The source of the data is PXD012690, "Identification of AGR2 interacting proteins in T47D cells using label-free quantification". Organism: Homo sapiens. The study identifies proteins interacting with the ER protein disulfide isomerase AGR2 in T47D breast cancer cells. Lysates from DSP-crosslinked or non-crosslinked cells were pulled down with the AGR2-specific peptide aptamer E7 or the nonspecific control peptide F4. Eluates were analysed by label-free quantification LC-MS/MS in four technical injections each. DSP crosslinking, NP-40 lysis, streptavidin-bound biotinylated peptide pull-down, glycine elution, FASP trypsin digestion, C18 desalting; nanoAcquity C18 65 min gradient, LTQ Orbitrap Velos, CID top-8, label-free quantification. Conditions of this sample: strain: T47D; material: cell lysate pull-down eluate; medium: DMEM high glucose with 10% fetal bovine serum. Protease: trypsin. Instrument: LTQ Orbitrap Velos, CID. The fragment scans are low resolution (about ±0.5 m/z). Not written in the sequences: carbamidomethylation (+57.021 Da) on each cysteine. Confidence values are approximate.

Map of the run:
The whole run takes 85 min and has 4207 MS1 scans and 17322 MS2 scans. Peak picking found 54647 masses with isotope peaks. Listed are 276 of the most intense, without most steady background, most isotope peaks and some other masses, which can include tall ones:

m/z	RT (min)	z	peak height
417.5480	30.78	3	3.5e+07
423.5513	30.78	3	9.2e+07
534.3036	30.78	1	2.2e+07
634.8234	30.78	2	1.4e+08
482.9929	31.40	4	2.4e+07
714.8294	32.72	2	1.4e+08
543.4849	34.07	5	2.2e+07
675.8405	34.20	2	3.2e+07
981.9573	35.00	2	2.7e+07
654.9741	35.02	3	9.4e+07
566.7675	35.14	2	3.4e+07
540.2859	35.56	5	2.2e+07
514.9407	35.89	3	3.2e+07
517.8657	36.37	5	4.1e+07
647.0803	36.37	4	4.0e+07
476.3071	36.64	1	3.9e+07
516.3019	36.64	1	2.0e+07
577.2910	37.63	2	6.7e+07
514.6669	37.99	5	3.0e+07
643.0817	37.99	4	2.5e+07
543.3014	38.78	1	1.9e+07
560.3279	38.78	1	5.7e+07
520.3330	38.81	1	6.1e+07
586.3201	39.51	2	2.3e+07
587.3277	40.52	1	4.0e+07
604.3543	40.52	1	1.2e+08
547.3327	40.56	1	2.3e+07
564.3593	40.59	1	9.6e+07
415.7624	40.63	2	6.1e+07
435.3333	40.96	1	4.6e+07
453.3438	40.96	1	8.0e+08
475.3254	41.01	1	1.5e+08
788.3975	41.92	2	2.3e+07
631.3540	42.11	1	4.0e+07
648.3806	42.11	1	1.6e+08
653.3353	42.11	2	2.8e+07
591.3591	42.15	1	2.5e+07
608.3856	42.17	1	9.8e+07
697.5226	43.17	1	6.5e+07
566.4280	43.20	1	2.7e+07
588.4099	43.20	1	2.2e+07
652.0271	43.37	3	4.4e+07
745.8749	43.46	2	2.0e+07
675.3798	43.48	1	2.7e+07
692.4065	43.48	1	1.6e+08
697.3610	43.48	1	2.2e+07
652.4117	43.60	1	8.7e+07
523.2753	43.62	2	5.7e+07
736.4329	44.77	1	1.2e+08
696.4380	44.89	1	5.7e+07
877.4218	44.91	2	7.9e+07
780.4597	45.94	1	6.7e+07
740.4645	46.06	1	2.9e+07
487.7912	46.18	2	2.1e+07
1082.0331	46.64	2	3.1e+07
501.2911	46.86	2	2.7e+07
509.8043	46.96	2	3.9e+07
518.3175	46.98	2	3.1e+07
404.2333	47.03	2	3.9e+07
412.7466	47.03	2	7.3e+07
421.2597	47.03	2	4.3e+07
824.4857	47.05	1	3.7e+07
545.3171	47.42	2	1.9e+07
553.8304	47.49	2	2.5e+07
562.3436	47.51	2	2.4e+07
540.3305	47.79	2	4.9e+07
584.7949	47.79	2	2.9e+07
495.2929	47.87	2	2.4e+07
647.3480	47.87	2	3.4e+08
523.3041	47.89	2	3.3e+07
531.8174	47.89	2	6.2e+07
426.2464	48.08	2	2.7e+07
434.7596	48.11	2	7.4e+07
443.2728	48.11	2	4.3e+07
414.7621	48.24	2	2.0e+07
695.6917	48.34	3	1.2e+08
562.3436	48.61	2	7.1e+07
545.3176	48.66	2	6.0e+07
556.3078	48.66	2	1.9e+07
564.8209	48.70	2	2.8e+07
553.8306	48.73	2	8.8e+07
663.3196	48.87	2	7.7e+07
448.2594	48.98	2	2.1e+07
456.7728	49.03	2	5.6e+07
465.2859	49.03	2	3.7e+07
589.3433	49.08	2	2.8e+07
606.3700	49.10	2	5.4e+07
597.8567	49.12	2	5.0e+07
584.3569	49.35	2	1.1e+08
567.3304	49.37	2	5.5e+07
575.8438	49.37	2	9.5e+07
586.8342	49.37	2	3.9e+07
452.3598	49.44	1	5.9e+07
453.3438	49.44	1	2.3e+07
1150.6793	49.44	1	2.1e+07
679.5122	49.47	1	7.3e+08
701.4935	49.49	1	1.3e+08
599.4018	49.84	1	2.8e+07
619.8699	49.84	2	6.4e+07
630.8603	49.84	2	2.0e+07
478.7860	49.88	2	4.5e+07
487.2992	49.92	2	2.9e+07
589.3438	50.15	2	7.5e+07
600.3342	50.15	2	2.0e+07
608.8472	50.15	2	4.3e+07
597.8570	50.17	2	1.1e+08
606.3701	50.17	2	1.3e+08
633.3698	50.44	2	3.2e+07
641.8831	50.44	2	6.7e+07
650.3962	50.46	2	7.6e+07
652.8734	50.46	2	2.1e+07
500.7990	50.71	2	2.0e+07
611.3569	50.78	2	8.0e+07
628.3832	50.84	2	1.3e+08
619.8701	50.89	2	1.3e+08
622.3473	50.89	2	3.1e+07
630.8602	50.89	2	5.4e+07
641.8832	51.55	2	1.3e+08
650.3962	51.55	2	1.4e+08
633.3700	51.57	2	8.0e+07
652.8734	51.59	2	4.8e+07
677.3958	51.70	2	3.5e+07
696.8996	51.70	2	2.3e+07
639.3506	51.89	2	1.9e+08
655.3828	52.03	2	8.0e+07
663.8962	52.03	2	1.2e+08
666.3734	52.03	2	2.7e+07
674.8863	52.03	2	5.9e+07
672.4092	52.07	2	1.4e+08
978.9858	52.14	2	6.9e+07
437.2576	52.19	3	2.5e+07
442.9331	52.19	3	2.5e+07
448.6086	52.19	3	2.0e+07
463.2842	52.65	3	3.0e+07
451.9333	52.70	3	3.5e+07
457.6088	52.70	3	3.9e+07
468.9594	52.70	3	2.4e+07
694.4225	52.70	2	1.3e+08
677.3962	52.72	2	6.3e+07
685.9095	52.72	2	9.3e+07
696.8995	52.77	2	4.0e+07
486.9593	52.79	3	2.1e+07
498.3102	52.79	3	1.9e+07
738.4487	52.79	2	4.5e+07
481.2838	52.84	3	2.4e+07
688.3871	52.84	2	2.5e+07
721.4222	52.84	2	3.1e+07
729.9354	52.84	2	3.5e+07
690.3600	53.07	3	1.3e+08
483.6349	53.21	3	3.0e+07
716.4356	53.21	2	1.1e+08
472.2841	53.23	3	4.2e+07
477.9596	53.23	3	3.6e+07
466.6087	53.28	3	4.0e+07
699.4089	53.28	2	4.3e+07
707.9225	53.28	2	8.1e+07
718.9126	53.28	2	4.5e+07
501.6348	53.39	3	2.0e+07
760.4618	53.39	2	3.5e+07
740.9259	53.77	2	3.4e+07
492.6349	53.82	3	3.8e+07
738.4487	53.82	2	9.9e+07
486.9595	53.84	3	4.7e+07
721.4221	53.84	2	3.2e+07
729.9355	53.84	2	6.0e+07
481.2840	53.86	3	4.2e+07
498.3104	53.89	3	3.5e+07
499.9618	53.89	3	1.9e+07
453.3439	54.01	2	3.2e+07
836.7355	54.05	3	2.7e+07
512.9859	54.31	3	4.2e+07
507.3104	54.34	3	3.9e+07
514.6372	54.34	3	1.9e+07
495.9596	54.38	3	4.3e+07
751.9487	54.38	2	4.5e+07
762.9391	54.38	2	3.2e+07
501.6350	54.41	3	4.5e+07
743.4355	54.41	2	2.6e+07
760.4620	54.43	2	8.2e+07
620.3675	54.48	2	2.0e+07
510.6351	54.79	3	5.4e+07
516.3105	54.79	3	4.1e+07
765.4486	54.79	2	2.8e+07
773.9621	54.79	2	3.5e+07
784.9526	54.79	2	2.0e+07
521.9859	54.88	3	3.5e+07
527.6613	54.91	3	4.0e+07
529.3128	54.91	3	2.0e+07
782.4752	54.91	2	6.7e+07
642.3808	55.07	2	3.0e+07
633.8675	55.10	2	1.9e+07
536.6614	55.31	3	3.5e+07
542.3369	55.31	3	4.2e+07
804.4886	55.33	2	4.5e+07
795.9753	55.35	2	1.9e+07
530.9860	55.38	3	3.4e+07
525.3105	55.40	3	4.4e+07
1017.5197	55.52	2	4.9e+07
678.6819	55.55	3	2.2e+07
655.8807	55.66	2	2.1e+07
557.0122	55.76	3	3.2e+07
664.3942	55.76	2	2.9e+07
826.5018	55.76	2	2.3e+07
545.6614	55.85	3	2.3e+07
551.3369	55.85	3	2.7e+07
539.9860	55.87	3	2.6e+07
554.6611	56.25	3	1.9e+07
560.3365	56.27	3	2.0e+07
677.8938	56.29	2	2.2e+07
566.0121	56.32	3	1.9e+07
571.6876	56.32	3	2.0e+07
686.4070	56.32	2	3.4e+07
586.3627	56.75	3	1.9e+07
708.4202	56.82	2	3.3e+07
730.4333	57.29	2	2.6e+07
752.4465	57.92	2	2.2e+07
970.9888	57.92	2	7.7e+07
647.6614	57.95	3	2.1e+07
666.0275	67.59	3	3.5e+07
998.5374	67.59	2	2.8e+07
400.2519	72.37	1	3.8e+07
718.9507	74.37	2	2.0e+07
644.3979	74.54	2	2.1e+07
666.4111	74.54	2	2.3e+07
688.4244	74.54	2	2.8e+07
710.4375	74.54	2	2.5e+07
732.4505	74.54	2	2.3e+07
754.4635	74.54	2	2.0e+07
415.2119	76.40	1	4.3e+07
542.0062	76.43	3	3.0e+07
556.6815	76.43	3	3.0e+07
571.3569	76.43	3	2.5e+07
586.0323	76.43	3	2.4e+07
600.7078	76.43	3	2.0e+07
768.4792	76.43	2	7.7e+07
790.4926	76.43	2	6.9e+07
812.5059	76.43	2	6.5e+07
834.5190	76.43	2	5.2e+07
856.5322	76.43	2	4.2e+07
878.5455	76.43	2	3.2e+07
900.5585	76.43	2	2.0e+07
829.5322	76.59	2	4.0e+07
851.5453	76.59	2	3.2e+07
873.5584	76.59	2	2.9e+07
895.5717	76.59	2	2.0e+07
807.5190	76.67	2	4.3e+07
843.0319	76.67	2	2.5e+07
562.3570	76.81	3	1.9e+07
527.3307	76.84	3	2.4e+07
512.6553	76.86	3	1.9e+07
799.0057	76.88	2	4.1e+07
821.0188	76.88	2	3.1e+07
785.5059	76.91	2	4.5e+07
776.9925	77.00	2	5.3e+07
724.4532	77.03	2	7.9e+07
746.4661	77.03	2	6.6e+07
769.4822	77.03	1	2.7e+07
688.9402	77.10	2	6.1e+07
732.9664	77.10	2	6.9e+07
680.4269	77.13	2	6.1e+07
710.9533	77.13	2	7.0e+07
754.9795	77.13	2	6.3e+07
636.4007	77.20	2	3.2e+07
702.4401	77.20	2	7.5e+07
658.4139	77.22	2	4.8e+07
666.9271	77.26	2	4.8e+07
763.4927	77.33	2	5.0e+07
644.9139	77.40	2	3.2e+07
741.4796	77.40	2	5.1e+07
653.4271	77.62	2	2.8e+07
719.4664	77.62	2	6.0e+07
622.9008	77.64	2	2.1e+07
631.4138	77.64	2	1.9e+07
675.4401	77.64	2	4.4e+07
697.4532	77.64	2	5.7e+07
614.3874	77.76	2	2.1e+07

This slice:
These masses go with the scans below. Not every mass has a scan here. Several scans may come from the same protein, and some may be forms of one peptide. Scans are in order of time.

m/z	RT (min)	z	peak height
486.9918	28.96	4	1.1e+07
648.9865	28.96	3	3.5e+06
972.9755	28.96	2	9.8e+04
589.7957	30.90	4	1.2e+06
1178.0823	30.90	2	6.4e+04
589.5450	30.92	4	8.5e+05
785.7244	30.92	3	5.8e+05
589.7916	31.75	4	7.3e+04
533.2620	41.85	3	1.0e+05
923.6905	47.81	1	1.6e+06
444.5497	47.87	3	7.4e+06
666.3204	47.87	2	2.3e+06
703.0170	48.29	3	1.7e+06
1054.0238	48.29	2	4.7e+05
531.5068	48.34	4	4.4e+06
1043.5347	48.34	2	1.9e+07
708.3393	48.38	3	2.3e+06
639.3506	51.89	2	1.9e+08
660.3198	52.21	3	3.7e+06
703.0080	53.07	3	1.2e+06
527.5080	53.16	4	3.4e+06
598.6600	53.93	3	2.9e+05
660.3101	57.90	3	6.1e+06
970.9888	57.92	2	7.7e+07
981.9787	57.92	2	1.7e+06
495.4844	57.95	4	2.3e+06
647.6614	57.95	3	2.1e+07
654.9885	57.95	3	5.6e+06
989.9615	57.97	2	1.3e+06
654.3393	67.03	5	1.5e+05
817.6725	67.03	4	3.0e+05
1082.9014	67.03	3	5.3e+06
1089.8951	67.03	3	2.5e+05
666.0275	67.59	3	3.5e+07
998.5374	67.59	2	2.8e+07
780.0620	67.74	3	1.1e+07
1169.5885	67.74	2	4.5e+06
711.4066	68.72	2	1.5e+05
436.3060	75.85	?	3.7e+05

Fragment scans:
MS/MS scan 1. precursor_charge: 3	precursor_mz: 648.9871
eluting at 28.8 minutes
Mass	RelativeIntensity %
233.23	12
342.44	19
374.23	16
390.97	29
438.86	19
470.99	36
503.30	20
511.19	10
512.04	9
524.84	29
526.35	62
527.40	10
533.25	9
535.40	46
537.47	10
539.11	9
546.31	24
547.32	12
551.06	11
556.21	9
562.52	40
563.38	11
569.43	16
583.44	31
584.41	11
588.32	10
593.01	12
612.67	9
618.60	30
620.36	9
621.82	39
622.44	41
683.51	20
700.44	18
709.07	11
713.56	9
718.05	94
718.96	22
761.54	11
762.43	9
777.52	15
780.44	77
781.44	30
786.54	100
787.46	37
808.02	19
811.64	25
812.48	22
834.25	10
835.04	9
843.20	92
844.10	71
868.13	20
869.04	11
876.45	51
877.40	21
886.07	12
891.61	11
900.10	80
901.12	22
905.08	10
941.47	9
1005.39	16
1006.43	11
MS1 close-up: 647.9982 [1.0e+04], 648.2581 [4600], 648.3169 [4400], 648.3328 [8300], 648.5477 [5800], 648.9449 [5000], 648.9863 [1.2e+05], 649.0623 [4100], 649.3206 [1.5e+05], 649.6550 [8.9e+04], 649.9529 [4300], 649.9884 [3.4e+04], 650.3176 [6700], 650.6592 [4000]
Candidate: M[Oxidation]IIHHLDECPHSQALK, near certain, 99%
Source protein: Anterior gradient protein 2 homolog (AGR2, O95994)
Fragment assignments: 546.31 y5; 683.51 y6; 342.44 y6(2+); 780.44 y7; 390.97 y7(2+); 470.99 y8(2+); 535.40 y9(2+); 593.01 y10(2+); 718.05 y12(2+); 786.54 y13(2+); 524.84 y13(3+); 562.52 y14(3+); 374.23 b3; 511.19 b4; 761.54 b6; 876.45 b7; 438.86 b7(2+); 1005.39 b8; 503.30 b8(2+); 583.44 b9(2+); 700.44 b11(2+); 808.02 b13(2+); 843.20 y14(2+) or b14(2+); 781.44 y7 iso1; 877.40 b7 iso1; 1006.43 b8 iso1

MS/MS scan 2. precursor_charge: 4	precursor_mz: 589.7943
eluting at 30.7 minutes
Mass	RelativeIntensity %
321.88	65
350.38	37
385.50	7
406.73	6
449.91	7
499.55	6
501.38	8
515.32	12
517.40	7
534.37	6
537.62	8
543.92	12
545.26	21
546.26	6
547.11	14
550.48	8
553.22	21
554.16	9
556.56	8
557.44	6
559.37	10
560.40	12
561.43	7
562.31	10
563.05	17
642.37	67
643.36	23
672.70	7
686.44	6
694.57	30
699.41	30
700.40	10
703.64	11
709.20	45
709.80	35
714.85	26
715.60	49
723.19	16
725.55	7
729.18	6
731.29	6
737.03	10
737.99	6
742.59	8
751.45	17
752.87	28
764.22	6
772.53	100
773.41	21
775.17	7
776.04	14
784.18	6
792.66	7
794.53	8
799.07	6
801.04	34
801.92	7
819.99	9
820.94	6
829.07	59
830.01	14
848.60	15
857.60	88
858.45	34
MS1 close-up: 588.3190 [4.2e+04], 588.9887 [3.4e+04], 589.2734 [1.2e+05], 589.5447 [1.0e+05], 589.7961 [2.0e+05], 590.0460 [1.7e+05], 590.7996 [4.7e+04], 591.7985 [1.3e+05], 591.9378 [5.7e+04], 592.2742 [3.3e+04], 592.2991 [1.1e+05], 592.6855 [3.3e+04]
Candidate: VLQHYQESDKGEELGPGNVQK with an M+1 precursor, likely, 75%; or VLQHYQ[Deamidated]ESDKGEELGPGNVQK, long shot, 5%
Source protein: Mitochondrial carrier homolog 2 (MTCH2, Q9Y6C9), if the peptide is right
Fragment assignments (first sequence): 545.26 y5; 642.37 y6; 699.41 y7; 350.38 y7(2+); 752.87 y20(3+); 772.53 b13(2+); 829.07 b14(2+); 553.22 b14(3+); 857.60 b15(2+); 694.57 b19(3+); 751.45 b6-H2O; 819.99 b14-H2O(2+); 546.26 y5 iso1; 700.40 y7 iso1

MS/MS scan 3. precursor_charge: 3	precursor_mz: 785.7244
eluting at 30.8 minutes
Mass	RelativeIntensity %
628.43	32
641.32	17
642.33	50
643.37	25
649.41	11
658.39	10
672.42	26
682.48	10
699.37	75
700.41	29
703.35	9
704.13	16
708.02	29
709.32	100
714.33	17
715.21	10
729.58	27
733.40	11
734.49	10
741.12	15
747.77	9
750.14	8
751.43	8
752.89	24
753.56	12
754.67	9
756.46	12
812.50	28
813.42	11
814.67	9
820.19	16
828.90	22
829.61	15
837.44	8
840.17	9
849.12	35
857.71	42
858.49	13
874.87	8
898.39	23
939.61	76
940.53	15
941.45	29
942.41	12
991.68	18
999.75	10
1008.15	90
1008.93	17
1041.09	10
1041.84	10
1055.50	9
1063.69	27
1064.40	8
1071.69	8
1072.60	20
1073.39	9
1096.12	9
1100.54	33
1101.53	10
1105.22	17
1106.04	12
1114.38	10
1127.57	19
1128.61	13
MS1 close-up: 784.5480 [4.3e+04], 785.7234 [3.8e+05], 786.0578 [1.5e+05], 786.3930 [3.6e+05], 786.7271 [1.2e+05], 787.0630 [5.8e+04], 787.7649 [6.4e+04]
Candidate: VLQHYQESDKGEELGPGNVQK, near certain, 99%
Source protein: Mitochondrial carrier homolog 2 (MTCH2, Q9Y6C9)
Fragment assignments: 642.33 y6; 699.37 y7; 812.50 y8; 941.45 y9; 1127.57 y11; 628.43 y12(2+); 729.58 y14(2+); 939.61 y17(2+); 1008.15 y18(2+); 641.32 b5; 898.39 b7; 1100.54 b9; 708.02 b12(2+); 828.90 b14(2+); 991.68 b18(2+); 1041.09 b19(2+); 1105.22 b20(2+); 751.43 b6-H2O; 857.71 b15(2+) or y16(2+); 700.41 y7 iso1; 813.42 y8 iso1; 942.41 y9 iso1; 1101.53 b9 iso1

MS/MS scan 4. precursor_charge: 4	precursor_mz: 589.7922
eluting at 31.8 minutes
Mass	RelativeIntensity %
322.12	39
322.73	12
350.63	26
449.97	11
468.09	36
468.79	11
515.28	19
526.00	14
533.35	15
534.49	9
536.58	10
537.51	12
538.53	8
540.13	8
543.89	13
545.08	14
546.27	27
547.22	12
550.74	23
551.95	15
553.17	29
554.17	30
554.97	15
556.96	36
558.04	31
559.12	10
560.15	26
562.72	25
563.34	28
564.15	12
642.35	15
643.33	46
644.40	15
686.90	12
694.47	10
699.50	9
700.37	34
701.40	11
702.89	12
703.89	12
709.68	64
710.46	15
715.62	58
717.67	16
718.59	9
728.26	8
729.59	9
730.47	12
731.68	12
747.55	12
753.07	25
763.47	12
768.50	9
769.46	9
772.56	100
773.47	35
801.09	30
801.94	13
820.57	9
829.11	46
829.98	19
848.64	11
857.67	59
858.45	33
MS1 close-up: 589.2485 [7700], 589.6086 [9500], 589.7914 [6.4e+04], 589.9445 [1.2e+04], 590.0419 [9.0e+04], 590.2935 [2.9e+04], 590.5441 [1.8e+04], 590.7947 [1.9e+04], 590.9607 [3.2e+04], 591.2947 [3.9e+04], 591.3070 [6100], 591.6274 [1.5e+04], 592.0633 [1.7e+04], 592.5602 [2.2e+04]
Candidate: VLQHYQESDKGEELGPGNVQ[Deamidated]K, toss-up, 55%; or VLQHYQESDKGEELGPGN[Deamidated]VQK, toss-up, 40%
Localization is not certain.
Source protein: Mitochondrial carrier homolog 2 (MTCH2, Q9Y6C9)
Fragment assignments (first sequence): 546.27 y5; 643.33 y6; 322.12 y6(2+); 700.37 y7; 536.58 y10(2+); 715.62 y19(3+); 769.46 b6; 772.56 b13(2+); 829.11 b14(2+); 857.67 b15(2+); 547.22 y5 iso1; 644.40 y6 iso1; 701.40 y7 iso1

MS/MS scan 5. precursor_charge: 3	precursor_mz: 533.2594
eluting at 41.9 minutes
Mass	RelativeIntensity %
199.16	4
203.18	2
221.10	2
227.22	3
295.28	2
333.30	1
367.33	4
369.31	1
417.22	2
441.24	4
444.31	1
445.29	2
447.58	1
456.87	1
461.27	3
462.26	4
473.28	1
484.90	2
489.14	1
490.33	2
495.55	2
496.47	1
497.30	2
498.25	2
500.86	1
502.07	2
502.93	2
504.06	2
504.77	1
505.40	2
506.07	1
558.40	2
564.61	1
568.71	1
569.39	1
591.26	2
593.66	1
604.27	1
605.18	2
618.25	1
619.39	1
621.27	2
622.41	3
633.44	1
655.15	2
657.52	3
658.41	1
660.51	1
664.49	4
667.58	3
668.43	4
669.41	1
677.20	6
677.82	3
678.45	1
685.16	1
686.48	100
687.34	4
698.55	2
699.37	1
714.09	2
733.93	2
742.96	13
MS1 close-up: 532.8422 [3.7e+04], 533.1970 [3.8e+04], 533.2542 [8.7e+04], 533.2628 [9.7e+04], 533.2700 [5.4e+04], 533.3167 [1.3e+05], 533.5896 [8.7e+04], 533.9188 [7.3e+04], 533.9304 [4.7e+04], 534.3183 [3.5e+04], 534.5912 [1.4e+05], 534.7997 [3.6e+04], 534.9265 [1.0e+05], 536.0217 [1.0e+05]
Candidate: ILGADTSVDLEETGR, carrying a sodium ion in place of a proton (+21.982 Da) at an undetermined site, very likely, 90%
Source protein: ATP synthase F(1) complex subunit alpha, mitochondrial (ATP5F1A, P25705)
Fragment assignments: 462.26 y4; 622.41 y11(2+); 686.48 y13(2+); 742.96 y14(2+); 227.22 b2; 199.16 a2

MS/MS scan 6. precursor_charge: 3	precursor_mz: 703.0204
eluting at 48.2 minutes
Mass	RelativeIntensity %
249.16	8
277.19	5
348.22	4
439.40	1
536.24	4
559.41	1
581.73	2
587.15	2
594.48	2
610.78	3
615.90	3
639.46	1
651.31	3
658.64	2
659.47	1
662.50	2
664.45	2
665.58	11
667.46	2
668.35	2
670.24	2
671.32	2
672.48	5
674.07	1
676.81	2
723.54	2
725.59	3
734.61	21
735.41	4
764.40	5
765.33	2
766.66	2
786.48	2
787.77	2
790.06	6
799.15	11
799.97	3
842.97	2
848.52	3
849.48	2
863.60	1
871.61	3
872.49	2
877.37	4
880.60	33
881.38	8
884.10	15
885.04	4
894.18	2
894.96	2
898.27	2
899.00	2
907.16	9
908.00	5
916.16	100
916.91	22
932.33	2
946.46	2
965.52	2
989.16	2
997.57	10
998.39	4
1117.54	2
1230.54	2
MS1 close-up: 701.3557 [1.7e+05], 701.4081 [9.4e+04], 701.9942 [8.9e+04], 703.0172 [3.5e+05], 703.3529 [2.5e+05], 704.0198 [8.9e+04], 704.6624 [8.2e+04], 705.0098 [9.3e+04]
Candidate: no peptide assigned

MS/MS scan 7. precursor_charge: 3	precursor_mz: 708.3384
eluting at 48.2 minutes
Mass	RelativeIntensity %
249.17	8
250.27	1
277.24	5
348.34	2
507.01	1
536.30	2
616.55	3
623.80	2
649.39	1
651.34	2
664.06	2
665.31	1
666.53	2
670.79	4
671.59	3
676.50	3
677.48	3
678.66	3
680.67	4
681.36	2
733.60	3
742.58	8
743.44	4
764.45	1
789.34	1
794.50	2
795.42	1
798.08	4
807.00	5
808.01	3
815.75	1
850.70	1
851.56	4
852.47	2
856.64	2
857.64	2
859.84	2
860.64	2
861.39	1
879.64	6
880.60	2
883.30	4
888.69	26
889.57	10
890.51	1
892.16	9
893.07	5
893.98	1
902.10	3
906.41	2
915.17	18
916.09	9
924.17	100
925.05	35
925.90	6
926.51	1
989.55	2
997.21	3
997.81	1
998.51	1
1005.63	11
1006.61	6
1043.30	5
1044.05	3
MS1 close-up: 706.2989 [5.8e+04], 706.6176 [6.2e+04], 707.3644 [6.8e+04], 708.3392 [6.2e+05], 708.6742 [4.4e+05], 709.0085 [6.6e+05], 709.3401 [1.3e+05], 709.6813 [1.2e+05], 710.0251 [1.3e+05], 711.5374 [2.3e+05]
Candidate: LYAYEPADTALLLDNM[Oxidation]KK with a calcium ion in place of two protons (+37.947 Da) (unlocalised), very likely, 90%
Source protein: Anterior gradient protein 2 homolog (AGR2, O95994)
Fragment assignments: 742.58 y13(2+); 807.00 y14(2+); 888.69 y15(2+); 924.17 y16(2+); 1005.63 y17(2+); 277.24 b2; 623.80 b11(2+); 794.50 b14(2+); 851.56 b15(2+); 915.17 y16-H2O(2+); 249.17 a2

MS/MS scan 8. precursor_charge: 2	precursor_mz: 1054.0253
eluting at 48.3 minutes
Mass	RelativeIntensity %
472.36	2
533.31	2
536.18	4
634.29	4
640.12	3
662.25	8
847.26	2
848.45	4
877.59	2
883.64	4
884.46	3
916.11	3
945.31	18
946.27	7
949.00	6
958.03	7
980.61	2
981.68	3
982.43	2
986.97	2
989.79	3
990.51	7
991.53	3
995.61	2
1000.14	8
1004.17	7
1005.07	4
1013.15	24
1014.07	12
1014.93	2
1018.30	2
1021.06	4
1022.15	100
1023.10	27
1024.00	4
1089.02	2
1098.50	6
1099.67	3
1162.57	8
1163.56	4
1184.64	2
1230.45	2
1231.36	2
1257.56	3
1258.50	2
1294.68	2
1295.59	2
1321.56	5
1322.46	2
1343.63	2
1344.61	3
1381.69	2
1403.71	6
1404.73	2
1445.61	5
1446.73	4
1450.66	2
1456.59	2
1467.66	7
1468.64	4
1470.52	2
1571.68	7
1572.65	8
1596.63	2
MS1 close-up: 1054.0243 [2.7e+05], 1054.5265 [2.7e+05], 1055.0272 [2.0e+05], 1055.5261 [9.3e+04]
Candidate: LYAYEPADTALLLDNM[Oxidation]KK with a sodium ion in place of a proton (+21.982 Da) (unlocalised), toss-up, 40%
Source protein: Anterior gradient protein 2 homolog (AGR2, O95994), if the peptide is right
Fragment assignments: 536.18 y4; 990.51 y8; 1162.57 y10; 1467.66 y13; 1596.63 y14; 945.31 b8; 1230.45 b11; 1343.63 b12; 1456.59 b13; 1571.68 b14; 634.29 y5-NH3; 1450.66 y13-NH3; 946.27 b8 iso1; 991.53 y8 iso1; 1163.56 y10 iso1; 1468.64 y13 iso1; 1572.65 b14 iso1

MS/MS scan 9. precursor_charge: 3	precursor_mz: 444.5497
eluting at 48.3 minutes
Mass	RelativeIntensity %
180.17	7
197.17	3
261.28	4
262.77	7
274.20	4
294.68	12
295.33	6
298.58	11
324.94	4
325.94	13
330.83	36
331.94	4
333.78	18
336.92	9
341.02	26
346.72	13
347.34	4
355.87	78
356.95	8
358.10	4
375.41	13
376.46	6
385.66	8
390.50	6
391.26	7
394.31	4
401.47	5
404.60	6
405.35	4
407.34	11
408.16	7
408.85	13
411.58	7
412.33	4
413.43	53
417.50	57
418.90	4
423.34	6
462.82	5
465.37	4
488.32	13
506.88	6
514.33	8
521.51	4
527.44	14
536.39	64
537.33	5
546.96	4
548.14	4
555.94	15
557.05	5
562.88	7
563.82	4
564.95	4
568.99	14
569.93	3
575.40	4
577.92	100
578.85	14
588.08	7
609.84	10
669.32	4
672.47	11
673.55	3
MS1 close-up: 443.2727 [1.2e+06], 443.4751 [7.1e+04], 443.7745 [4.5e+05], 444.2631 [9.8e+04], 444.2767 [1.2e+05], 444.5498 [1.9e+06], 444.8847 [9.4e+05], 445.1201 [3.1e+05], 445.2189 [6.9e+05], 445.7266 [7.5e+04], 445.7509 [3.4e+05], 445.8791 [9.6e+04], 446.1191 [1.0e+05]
Candidate: IM[Oxidation]FVDPSLTVR + a calcium ion in place of two protons (+37.947 Da) (site open), very likely, 90%
Source protein: Anterior gradient protein 2 homolog (AGR2, O95994) (or a close relative)
Fragment assignments: 274.20 y2; 375.41 y3; 488.32 y4; 575.40 y5; 672.47 y6; 336.92 y6(2+); 413.43 y7(2+); 536.39 y9(2+); 609.84 y10(2+); 261.28 b2; 330.83 b5(2+); 527.44 y9-H2O(2+); 673.55 y6 iso1

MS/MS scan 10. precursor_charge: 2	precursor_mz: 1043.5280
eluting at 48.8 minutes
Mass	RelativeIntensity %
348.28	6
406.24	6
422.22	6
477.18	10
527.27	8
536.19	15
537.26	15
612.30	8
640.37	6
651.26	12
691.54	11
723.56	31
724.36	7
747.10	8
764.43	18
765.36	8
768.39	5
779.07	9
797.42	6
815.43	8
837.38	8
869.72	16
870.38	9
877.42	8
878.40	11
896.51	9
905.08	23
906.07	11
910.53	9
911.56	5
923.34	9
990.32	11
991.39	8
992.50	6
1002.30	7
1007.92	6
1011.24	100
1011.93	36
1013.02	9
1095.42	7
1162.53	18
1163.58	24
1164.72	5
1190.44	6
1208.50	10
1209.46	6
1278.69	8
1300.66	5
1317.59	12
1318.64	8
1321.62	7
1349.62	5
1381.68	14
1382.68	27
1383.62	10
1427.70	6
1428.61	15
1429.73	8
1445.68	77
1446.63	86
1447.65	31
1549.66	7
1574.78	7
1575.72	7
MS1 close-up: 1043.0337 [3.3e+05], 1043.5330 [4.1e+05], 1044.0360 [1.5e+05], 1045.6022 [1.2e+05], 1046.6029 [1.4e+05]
Candidate: LYAYEPADTALLLDN[Deamidated]M[Oxidation]KK, likely, 80%; or LYAYEPADTALLLDNM[Oxidation]KK with an M+1 precursor, long shot, 15%
Either deamidation, or the instrument picked a heavier isotope.
Source protein: Anterior gradient protein 2 homolog (AGR2, O95994)
Fragment assignments (first sequence): 422.22 y3; 537.26 y4; 765.36 y6; 878.40 y7; 1163.58 y10; 1278.69 y11; 1349.62 y12; 1446.63 y13; 723.56 y13(2+); 870.38 y15(2+); 348.28 b3; 640.37 b5; 923.34 b8; 1095.42 b10; 1208.50 b11; 1321.62 b12; 1549.66 b14; 1428.61 y13-H2O; 896.51 y16-H2O(2+); 1190.44 b11-H2O; 612.30 a5; 1164.72 y10 iso1; 1209.46 b11 iso1; 1447.65 y13 iso1

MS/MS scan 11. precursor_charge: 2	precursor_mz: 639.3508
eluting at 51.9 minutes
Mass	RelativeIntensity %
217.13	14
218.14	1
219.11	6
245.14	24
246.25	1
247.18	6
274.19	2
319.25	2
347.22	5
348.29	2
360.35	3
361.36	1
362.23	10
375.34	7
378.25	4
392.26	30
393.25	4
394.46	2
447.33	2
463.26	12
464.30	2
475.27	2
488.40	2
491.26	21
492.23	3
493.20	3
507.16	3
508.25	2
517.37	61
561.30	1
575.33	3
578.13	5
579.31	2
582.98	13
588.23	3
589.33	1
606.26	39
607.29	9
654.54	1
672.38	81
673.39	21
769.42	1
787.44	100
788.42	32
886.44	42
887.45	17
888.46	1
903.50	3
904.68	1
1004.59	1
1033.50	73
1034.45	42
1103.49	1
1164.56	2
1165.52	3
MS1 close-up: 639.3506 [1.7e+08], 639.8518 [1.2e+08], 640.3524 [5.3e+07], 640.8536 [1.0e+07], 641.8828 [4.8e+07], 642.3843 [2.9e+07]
Compared with scan 9, this peptide measures about 53.94 Da lighter. Shared peaks include that scan's y2, y3, y5 and y6. Shifted by that mass, divided by the ion's charge: that scan's y10(2+) to 582.98.
Candidate: IMFVDPSLTVR, near certain, 99%
Source protein: Anterior gradient protein 2 homolog (AGR2, O95994) (or a close relative)
Fragment assignments: 274.19 y2; 375.34 y3; 575.33 y5; 672.38 y6; 787.44 y7; 886.44 y8; 1033.50 y9; 517.37 y9(2+); 582.98 y10(2+); 245.14 b2; 392.26 b3; 491.26 b4; 606.26 b5; 903.50 b8; 769.42 y7-H2O; 588.23 b5-H2O; 217.13 a2; 463.26 a4; 393.25 b3 iso1; 492.23 b4 iso1; 589.33 b5-H2O iso1; 607.29 b5 iso1; 673.39 y6 iso1; 788.42 y7 iso1; 887.45 y8 iso1; 904.68 b8 iso1; 1034.45 y9 iso1

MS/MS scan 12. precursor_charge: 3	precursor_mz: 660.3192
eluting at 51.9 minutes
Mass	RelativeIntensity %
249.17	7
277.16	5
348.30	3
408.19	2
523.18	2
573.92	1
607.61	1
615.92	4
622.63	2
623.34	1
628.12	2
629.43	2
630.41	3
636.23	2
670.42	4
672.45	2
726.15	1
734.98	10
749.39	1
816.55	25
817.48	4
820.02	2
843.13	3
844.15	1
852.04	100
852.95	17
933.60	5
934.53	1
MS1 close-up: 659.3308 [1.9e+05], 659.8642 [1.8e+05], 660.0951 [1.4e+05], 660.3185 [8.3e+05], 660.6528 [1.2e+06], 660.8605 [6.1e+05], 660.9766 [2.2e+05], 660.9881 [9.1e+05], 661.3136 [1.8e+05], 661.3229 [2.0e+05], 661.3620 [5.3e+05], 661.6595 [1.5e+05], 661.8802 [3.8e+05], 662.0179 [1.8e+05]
Against scan 7, the neutral mass is about 144.06 Da lighter. Moved by the same mass, divided by the ion's charge: scan 7's y14(2+) to 734.98 (y13(2+) here), y15(2+) to 816.55 (y14(2+) here), y16(2+) to 852.04 (y15(2+) here).
Candidate: LYAYEPADTALLLDNM[Oxidation]K with a sodium ion in place of a proton (+21.982 Da) (unlocalised), very likely, 90%
Source protein: Anterior gradient protein 2 homolog (AGR2, O95994)
Fragment assignments: 734.98 y13(2+); 816.55 y14(2+); 852.04 y15(2+); 348.30 b3; 615.92 b11(2+); 672.45 b12(2+); 249.17 a2

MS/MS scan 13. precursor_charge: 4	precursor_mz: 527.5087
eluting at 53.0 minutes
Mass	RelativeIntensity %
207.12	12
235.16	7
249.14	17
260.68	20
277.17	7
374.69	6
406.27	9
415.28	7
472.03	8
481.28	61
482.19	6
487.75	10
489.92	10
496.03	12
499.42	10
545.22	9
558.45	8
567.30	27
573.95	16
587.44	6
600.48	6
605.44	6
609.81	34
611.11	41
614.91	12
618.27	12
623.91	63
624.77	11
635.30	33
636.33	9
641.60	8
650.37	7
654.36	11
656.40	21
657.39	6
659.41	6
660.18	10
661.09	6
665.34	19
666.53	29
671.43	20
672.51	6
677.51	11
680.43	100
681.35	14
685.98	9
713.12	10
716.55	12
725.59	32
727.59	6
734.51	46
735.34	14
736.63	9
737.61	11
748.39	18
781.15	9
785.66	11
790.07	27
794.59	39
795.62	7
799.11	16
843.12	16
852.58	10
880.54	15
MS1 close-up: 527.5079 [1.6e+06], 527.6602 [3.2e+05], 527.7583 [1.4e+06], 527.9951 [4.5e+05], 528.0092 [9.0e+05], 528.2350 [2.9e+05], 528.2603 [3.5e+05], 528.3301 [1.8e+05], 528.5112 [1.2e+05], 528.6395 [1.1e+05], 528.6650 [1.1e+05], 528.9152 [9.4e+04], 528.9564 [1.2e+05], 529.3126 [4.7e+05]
Against scan 7, the neutral mass is about 15.99 Da lighter. The peaks in common include scan 7's b2, b11(2+) and b14(2+). Shifted by that mass, divided by the ion's charge: that scan's y13(2+) to 734.51, y14(2+) to 799.11, y15(2+) to 880.54.
Candidate: LYAYEPADTALLLDNMKK + a calcium ion in place of two protons (+37.947 Da) (site open), very likely, 90%
Source protein: Anterior gradient protein 2 homolog (AGR2, O95994)
Fragment assignments: 406.27 y3; 260.68 y4(2+); 635.30 y5; 748.39 y6; 374.69 y6(2+); 573.95 y10(2+); 650.37 y11(2+); 685.98 y12(2+); 734.51 y13(2+); 799.11 y14(2+); 880.54 y15(2+); 587.44 y15(3+); 611.11 y16(3+); 277.17 b2; 481.28 b8(2+); 567.30 b10(2+); 623.91 b11(2+); 680.43 b12(2+); 794.59 b14(2+); 618.27 y5-NH3; 558.45 b10-H2O(2+); 614.91 b11-H2O(2+); 671.43 b12-H2O(2+); 249.14 a2; 636.33 y5 iso1

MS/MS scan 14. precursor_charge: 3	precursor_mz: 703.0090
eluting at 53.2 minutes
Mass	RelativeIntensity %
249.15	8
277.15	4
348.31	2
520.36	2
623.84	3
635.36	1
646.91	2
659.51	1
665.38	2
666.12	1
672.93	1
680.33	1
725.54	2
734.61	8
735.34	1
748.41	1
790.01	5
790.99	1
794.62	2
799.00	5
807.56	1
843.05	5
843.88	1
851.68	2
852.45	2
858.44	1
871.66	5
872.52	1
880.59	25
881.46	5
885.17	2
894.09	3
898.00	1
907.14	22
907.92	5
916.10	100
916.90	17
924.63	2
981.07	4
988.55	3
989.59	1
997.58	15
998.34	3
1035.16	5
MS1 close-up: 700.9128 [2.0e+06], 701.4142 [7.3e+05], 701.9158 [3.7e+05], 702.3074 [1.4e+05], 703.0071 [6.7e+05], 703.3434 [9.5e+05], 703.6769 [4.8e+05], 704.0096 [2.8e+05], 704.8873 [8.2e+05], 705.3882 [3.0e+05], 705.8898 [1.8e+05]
The same neutral mass as scan 13, at another charge and at about the same time. Shared peaks include that scan's b2, b11(2+), b14(2+), y13(2+), y14(2+) and y15(2+).
Candidate: LYAYEPADTALLLDNMKK plus a calcium ion in place of two protons (+37.947 Da), site not determined, very likely, 90%
Source protein: Anterior gradient protein 2 homolog (AGR2, O95994)
Fragment assignments: 734.61 y13(2+); 799.00 y14(2+); 880.59 y15(2+); 916.10 y16(2+); 997.58 y17(2+); 665.38 y17(3+); 277.15 b2; 623.84 b11(2+); 794.62 b14(2+); 981.07 b17(2+); 725.54 y13-H2O(2+); 790.01 y14-H2O(2+); 907.14 y16-H2O(2+); 988.55 y17-H2O(2+); 249.15 a2

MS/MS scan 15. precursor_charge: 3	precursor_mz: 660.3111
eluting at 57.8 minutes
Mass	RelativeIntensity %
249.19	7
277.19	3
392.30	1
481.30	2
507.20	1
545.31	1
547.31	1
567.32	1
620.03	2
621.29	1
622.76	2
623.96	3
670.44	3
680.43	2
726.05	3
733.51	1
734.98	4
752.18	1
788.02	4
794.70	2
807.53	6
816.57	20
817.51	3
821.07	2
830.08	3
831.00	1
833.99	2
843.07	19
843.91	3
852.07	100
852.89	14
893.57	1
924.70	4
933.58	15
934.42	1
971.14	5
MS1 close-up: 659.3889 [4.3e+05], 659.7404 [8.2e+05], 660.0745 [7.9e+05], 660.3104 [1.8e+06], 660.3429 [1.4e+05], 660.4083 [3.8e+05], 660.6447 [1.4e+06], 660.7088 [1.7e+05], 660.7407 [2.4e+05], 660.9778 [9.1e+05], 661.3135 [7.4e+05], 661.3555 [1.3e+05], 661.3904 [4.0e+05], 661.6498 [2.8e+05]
Compared with scan 14, the neutral mass is about 128.09 Da lighter. Shared peaks include that scan's b2 and b11(2+). Moved by the same mass, divided by the ion's charge: scan 14's y14(2+) to 734.98 (y13(2+) here), y15(2+) to 816.57 (y14(2+) here), y16(2+) to 852.07 (y15(2+) here), y17(2+) to 933.58 (y16(2+) here).
Candidate: LYAYEPADTALLLDNMK plus a calcium ion in place of two protons (+37.947 Da), site not determined, very likely, 90%
Source protein: Anterior gradient protein 2 homolog (AGR2, O95994)
Fragment assignments: 734.98 y13(2+); 816.57 y14(2+); 852.07 y15(2+); 933.58 y16(2+); 277.19 b2; 623.96 b11(2+); 680.43 b12(2+); 726.05 y13-H2O(2+); 807.53 y14-H2O(2+); 249.19 a2

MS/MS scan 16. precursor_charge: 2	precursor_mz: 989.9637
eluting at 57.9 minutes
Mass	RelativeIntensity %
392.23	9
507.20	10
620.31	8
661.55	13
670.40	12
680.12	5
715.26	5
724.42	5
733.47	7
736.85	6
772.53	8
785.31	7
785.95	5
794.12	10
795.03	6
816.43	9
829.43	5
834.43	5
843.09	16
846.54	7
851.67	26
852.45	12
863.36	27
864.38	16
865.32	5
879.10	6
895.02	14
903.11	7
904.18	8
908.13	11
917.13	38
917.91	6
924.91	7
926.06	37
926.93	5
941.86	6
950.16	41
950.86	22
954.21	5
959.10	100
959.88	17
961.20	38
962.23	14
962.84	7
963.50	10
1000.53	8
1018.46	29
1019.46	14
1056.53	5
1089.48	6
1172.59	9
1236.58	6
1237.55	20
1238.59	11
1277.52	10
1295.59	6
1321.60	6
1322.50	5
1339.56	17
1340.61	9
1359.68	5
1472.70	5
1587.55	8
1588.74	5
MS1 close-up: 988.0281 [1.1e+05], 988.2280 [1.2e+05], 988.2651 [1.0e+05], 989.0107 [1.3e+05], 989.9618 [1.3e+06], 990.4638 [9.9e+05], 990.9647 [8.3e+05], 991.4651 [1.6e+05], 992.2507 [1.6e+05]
Relative to scan 14, this peptide measures about 128.09 Da lighter. Moved by the same mass, divided by the ion's charge: that scan's y13(2+) to 670.40 (y12(2+) here), y15(2+) to 816.43 (y14(2+) here), y16(2+) to 851.67 (y15(2+) here).
Candidate: LYAYEPADTALLLDNMK with a calcium ion in place of two protons (+37.947 Da); the site is not settled, very likely, 90%
Source protein: Anterior gradient protein 2 homolog (AGR2, O95994)
Fragment assignments: 392.23 y3; 507.20 y4; 620.31 y5; 733.47 y6; 846.54 y7; 917.13 y8; 1018.46 y9; 1339.56 y12; 670.40 y12(2+); 816.43 y14(2+); 851.67 y15(2+); 961.20 b8; 1359.68 b12; 1472.70 b13; 1587.55 b14; 715.26 y6-H2O; 829.43 y7-NH3; 1000.53 y9-H2O; 1321.60 y12-H2O; 962.23 b8 iso1; 1019.46 y9 iso1; 1340.61 y12 iso1; 1588.74 b14 iso1

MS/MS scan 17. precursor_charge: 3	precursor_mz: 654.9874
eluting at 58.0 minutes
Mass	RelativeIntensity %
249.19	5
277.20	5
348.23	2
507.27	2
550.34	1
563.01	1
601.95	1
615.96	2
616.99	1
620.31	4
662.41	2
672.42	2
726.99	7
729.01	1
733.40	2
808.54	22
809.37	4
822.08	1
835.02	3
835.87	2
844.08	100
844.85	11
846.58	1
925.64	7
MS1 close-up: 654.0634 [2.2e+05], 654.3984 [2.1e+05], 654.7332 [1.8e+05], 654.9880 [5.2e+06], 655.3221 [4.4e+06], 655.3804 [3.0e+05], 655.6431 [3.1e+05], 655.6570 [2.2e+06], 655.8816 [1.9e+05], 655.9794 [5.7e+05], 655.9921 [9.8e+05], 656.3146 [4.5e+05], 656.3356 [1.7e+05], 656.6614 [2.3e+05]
Relative to scan 12, this peptide measures about 16.00 Da lighter. Recurring here: scan 12's b3, b11(2+) and b12(2+). Shifted by that mass, divided by the ion's charge: that scan's y13(2+) to 726.99, y14(2+) to 808.54, y15(2+) to 844.08.
Candidate: LYAYEPADTALLLDNMK, carrying a sodium ion in place of a proton (+21.982 Da) at an undetermined site, very likely, 90%
Source protein: Anterior gradient protein 2 homolog (AGR2, O95994)
Fragment assignments: 507.27 y4; 620.31 y5; 733.40 y6; 726.99 y13(2+); 808.54 y14(2+); 844.08 y15(2+); 925.64 y16(2+); 277.20 b2; 348.23 b3; 662.41 b5; 615.96 b11(2+); 672.42 b12(2+); 249.19 a2

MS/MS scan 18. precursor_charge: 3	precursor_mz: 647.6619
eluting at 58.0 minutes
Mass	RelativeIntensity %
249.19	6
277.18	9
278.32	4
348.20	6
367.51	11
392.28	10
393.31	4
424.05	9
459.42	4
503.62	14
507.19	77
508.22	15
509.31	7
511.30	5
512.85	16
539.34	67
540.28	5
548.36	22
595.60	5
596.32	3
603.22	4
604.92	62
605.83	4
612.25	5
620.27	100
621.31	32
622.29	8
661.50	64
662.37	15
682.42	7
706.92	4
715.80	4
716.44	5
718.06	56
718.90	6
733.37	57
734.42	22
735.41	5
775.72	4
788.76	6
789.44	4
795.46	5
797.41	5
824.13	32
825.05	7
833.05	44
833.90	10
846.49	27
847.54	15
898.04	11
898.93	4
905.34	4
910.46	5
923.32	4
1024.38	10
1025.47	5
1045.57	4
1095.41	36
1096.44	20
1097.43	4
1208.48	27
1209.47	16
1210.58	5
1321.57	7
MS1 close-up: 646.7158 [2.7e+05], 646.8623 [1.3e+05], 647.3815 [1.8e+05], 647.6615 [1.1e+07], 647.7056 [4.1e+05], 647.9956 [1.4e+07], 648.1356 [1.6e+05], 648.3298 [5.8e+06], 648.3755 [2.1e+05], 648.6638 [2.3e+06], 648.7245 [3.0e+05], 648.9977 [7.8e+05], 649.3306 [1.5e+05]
Compared with scan 17, this peptide measures about 21.98 Da lighter. Shared peaks include that scan's b2, b3, y4, y5 and y6. Moved by the same mass, divided by the ion's charge: scan 17's b11(2+) to 604.92, b12(2+) to 661.50, y13(2+) to 715.80, y14(2+) to 797.41, y15(2+) to 833.05.
Candidate: LYAYEPADTALLLDNMK, near certain, 99%
Source protein: Anterior gradient protein 2 homolog (AGR2, O95994)
Fragment assignments: 392.28 y3; 507.19 y4; 620.27 y5; 733.37 y6; 367.51 y6(2+); 846.49 y7; 424.05 y7(2+); 459.42 y8(2+); 715.80 y13(2+); 797.41 y14(2+); 833.05 y15(2+); 277.18 b2; 348.20 b3; 511.30 b4; 923.32 b8; 1024.38 b9; 512.85 b9(2+); 1095.41 b10; 548.36 b10(2+); 1208.48 b11; 604.92 b11(2+); 1321.57 b12; 661.50 b12(2+); 718.06 b13(2+); 898.04 b16(2+); 706.92 y13-H2O(2+); 503.62 b9-H2O(2+); 539.34 b10-H2O(2+); 249.19 a2; 612.25 a5; 508.22 y4 iso1; 621.31 y5 iso1; 734.42 y6 iso1; 847.54 y7 iso1; 1025.47 b9 iso1; 1096.44 b10 iso1; 1209.47 b11 iso1

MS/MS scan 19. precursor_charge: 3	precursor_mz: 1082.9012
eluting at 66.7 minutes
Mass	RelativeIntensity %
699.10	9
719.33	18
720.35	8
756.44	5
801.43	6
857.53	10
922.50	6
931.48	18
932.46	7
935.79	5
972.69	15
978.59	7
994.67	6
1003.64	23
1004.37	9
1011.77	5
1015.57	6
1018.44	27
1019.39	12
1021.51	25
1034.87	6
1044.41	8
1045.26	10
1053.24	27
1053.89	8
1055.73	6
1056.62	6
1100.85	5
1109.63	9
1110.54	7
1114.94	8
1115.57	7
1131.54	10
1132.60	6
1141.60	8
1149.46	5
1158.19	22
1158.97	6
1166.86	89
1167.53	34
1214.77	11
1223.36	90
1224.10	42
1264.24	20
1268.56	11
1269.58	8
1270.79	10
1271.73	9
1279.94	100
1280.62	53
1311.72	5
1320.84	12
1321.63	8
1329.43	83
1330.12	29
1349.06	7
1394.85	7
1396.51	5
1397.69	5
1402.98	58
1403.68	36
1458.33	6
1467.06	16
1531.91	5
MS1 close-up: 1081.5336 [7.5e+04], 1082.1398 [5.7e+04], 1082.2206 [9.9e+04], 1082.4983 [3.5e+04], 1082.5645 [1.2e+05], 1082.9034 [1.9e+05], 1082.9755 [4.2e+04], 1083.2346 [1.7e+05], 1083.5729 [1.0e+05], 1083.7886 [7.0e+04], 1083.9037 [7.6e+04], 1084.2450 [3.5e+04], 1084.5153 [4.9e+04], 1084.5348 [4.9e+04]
Candidate: LAEQFVLLNLVYETTDKHLSPDGQYVPR with an M+1 precursor, very likely, 90%
Source protein: Anterior gradient protein 2 homolog (AGR2, O95994)
Fragment assignments: 719.33 y6; 931.48 y8; 1018.44 y9; 1131.54 y10; 1268.56 y11; 699.10 y12(2+); 756.44 y13(2+); 857.53 y15(2+); 1003.64 y17(2+); 1053.24 y18(2+); 1109.63 y19(2+); 1166.86 y20(2+); 1223.36 y21(2+); 1279.94 y22(2+); 1329.43 y23(2+); 1402.98 y24(2+); 1467.06 y25(2+); 1021.51 y26(3+); 801.43 b7; 1141.60 b10; 1403.68 b12; 1158.19 b20(2+); 1264.24 b22(2+); 1270.79 y22-H2O(2+); 720.35 y6 iso1; 932.46 y8 iso1; 1019.39 y9 iso1; 1132.60 y10 iso1; 1269.58 y11 iso1

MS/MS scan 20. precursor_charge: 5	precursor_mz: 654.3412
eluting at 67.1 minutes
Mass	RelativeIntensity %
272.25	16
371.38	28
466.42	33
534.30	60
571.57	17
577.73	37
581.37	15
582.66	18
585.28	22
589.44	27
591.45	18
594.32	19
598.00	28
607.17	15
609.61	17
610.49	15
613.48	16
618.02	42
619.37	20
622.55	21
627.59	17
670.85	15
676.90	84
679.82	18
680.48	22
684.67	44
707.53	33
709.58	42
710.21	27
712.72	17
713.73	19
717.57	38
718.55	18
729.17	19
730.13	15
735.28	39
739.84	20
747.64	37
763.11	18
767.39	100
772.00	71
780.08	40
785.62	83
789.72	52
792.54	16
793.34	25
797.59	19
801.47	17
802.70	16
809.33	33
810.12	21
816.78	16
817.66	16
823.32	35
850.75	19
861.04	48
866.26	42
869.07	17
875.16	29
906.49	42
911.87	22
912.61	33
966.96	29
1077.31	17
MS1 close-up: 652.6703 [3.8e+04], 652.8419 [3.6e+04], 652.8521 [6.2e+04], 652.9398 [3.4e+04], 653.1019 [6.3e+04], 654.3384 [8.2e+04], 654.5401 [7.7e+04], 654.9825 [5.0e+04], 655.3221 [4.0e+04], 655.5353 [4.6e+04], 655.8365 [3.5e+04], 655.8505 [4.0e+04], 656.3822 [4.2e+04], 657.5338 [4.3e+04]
Candidate: LAEQFVLLNLVYETTDKHLSPDGQYVPR with a sodium ion in place of a proton (+21.982 Da) (unlocalised), very likely, 90%
Source protein: Anterior gradient protein 2 homolog (AGR2, O95994)
Fragment assignments: 272.25 y2; 371.38 y3; 534.30 y4; 622.55 y16(3+); 676.90 y17(3+); 747.64 y19(3+); 785.62 y20(3+); 823.32 y21(3+); 861.04 y22(3+); 589.44 b5; 801.47 b7

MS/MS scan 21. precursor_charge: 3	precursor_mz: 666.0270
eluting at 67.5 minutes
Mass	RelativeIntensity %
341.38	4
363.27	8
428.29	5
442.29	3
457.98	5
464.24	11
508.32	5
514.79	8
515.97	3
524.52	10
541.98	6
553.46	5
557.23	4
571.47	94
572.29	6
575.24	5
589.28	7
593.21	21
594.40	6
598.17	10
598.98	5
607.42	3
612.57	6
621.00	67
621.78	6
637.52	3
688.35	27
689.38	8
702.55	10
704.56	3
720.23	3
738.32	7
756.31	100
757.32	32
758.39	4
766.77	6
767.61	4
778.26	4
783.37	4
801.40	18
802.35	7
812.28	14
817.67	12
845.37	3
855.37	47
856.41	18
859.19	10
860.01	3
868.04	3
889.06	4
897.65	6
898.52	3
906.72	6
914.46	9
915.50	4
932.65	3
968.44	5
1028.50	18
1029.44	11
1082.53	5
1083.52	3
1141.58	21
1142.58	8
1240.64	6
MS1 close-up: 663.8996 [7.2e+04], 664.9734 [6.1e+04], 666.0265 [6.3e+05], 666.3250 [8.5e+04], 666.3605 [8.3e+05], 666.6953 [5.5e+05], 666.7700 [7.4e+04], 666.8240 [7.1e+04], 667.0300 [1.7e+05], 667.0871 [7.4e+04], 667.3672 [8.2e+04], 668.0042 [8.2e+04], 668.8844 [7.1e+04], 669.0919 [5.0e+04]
Candidate: LAEQFVLLNLVYETTDK, near certain, 99%
Source protein: Anterior gradient protein 2 homolog (AGR2, O95994)
Fragment assignments: 363.27 y3; 464.24 y4; 593.21 y5; 756.31 y6; 855.37 y7; 968.44 y8; 1082.53 y9; 541.98 y9(2+); 598.17 y10(2+); 704.56 y12(2+); 442.29 b4; 589.28 b5; 688.35 b6; 801.40 b7; 914.46 b8; 1028.50 b9; 514.79 b9(2+); 1141.58 b10; 571.47 b10(2+); 1240.64 b11; 621.00 b11(2+); 702.55 b12(2+); 817.67 b14(2+); 868.04 b15(2+); 575.24 y5-H2O; 738.32 y6-H2O; 783.37 b7-H2O; 859.19 b15-H2O(2+); 594.40 y5 iso1; 689.38 b6 iso1; 757.32 y6 iso1; 802.35 b7 iso1; 856.41 y7 iso1; 915.50 b8 iso1; 1029.44 b9 iso1; 1083.52 y9 iso1; 1142.58 b10 iso1

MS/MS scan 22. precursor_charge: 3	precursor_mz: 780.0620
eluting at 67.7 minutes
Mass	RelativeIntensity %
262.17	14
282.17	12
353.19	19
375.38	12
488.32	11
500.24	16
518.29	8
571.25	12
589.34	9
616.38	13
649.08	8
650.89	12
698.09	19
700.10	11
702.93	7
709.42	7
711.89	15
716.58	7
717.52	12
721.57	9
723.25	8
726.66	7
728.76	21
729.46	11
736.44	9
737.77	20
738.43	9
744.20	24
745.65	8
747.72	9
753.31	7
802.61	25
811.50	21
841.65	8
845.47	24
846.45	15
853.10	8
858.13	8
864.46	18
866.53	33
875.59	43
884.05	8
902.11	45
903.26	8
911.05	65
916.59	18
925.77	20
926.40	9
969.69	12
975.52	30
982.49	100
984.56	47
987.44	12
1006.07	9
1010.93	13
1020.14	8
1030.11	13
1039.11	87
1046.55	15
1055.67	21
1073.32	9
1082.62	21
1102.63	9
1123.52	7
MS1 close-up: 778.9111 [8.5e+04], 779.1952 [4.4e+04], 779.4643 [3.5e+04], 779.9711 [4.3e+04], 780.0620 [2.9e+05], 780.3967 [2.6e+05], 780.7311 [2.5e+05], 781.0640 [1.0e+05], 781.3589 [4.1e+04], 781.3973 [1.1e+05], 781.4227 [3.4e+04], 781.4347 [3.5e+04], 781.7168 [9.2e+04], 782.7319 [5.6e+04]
Candidate: EVAAFAQFGSDLDAATQQLLSR, near certain, 99%
Source protein: ATP synthase F(1) complex subunit alpha, mitochondrial (ATP5F1A, P25705)
Fragment assignments: 262.17 y2; 375.38 y3; 488.32 y4; 616.38 y5; 845.47 y7; 916.59 y8; 987.44 y9; 1102.63 y10; 709.42 y13(2+); 737.77 y14(2+); 811.50 y15(2+); 875.59 y16(2+); 911.05 y17(2+); 984.56 y18(2+); 1020.14 y19(2+); 1055.67 y20(2+); 518.29 b5; 589.34 b6; 717.52 b7; 864.46 b8; 1123.52 b11; 711.89 b14(2+); 747.72 b15(2+); 926.40 b18(2+); 982.49 b19(2+); 1039.11 b20(2+); 1082.62 b21(2+); 866.53 y16-H2O(2+); 902.11 y17-H2O(2+); 282.17 b3-H2O; 353.19 b4-H2O; 500.24 b5-H2O; 571.25 b6-H2O; 702.93 b14-H2O(2+); 853.10 b17-H2O(2+); 1030.11 b20-H2O(2+)

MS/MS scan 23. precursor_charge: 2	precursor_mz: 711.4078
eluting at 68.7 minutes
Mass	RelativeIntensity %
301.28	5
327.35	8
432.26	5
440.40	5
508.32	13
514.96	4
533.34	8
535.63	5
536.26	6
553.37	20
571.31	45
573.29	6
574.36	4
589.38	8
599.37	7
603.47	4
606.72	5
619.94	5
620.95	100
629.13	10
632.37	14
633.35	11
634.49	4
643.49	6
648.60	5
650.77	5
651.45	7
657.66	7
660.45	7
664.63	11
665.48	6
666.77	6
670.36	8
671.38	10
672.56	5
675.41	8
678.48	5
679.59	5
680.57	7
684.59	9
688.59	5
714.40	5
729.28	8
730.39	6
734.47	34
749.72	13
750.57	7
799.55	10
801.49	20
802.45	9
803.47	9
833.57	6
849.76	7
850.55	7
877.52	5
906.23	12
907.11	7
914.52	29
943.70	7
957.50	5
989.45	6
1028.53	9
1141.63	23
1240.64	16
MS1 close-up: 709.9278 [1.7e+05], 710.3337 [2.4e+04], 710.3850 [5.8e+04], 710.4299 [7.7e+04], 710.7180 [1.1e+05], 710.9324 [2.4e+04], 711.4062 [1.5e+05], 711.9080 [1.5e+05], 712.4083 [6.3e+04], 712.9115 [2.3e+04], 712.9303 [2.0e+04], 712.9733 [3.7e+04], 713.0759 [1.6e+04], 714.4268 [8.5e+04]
Compared with scan 21, the neutral mass is about 574.26 Da lighter. Shared peaks include scan 21's b5, b7, b8, b9, b10 and b11. Shifted by that mass: scan 21's y9 to 508.32 (y4 here).
Candidate: LAEQFVLLNLVY, near certain, 99%
Source protein: Anterior gradient protein 2 homolog (AGR2, O95994)
Fragment assignments: 508.32 y4; 734.47 y6; 833.57 y7; 589.38 b5; 801.49 b7; 914.52 b8; 1028.53 b9; 1141.63 b10; 1240.64 b11; 571.31 b5-H2O; 670.36 b6-H2O; 671.38 b6-NH3; 672.56 b6-NH3 iso1; 802.45 b7 iso1

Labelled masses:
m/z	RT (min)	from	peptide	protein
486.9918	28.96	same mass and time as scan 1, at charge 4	M[Oxidation]IIHHLDECPHSQALK	AGR2
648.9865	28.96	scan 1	M[Oxidation]IIHHLDECPHSQALK	AGR2
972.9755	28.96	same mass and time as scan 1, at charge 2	M[Oxidation]IIHHLDECPHSQALK	AGR2
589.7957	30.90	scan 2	VLQHYQESDKGEELGPGNVQK with an M+1 precursor (uncertain)	MTCH2, if the peptide is right
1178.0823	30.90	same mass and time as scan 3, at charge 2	VLQHYQESDKGEELGPGNVQK	MTCH2
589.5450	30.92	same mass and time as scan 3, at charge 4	VLQHYQESDKGEELGPGNVQK	MTCH2
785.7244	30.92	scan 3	VLQHYQESDKGEELGPGNVQK	MTCH2
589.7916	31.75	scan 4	VLQHYQESDKGEELGPGNVQ[Deamidated]K (site uncertain)	MTCH2
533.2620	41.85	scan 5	ILGADTSVDLEETGR and a sodium ion in place of a proton (+21.982 Da), position not fixed by the fragments	ATP5F1A
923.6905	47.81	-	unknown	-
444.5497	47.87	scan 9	IM[Oxidation]FVDPSLTVR with a calcium ion in place of two protons (+37.947 Da) (unlocalised)	AGR2 (or a close relative)
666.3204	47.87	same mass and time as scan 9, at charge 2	IM[Oxidation]FVDPSLTVR with a calcium ion in place of two protons (+37.947 Da); the site is not settled	AGR2 (or a close relative)
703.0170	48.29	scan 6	unknown	-
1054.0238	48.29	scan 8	LYAYEPADTALLLDNM[Oxidation]KK, carrying a sodium ion in place of a proton (+21.982 Da) at an undetermined site (only a guess)	AGR2, if the peptide is right
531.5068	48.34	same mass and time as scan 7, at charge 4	LYAYEPADTALLLDNM[Oxidation]KK + a calcium ion in place of two protons (+37.947 Da) (site open)	AGR2
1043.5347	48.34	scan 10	LYAYEPADTALLLDN[Deamidated]M[Oxidation]KK (uncertain)	AGR2
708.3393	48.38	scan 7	LYAYEPADTALLLDNM[Oxidation]KK, carrying a calcium ion in place of two protons (+37.947 Da) at an undetermined site	AGR2
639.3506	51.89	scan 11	IMFVDPSLTVR	AGR2 (or a close relative)
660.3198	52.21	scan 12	LYAYEPADTALLLDNM[Oxidation]K plus a sodium ion in place of a proton (+21.982 Da), site not determined	AGR2
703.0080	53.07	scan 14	LYAYEPADTALLLDNMKK, carrying a calcium ion in place of two protons (+37.947 Da) at an undetermined site	AGR2
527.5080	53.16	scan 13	LYAYEPADTALLLDNMKK with a calcium ion in place of two protons (+37.947 Da) (unlocalised)	AGR2
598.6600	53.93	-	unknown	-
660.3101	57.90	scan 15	LYAYEPADTALLLDNMK, carrying a calcium ion in place of two protons (+37.947 Da) at an undetermined site	AGR2
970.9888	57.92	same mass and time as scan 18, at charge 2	LYAYEPADTALLLDNMK	AGR2
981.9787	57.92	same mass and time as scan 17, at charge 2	LYAYEPADTALLLDNMK with a sodium ion in place of a proton (+21.982 Da) (unlocalised)	AGR2
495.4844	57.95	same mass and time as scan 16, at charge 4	LYAYEPADTALLLDNMK and a calcium ion in place of two protons (+37.947 Da), position not fixed by the fragments	AGR2
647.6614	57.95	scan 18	LYAYEPADTALLLDNMK	AGR2
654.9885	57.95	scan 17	LYAYEPADTALLLDNMK with a sodium ion in place of a proton (+21.982 Da) (unlocalised)	AGR2
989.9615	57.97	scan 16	LYAYEPADTALLLDNMK + a calcium ion in place of two protons (+37.947 Da) (site open)	AGR2
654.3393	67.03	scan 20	LAEQFVLLNLVYETTDKHLSPDGQYVPR and a sodium ion in place of a proton (+21.982 Da), position not fixed by the fragments	AGR2
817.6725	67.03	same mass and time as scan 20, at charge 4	LAEQFVLLNLVYETTDKHLSPDGQYVPR with a sodium ion in place of a proton (+21.982 Da); the site is not settled	AGR2
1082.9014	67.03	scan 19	LAEQFVLLNLVYETTDKHLSPDGQYVPR with an M+1 precursor	AGR2
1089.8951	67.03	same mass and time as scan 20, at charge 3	LAEQFVLLNLVYETTDKHLSPDGQYVPR, carrying a sodium ion in place of a proton (+21.982 Da) at an undetermined site	AGR2
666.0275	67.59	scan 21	LAEQFVLLNLVYETTDK	AGR2
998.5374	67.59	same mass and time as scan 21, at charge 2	LAEQFVLLNLVYETTDK	AGR2
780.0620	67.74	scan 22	EVAAFAQFGSDLDAATQQLLSR	ATP5F1A
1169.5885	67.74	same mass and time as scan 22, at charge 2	EVAAFAQFGSDLDAATQQLLSR	ATP5F1A
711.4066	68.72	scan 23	LAEQFVLLNLVY	AGR2
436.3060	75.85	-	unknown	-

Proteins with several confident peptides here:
- Scans 1, 7, 9, 10, 11, 12, 13, 14, 15, 16, 17, 18, 19, 20, 21 and 23: 7 peptides of Anterior gradient protein 2 homolog (AGR2, O95994). These scans cover residues 73-88, 100-138 and 149-166 of its 175 residues. 1 of the peptides could also come from a close relative. Scan 8 may belong here too.
- Scans 5 and 22: 2 peptides of ATP synthase F(1) complex subunit alpha, mitochondrial (ATP5F1A, P25705). These scans cover residues 59-73 and 442-463 of its 553 residues.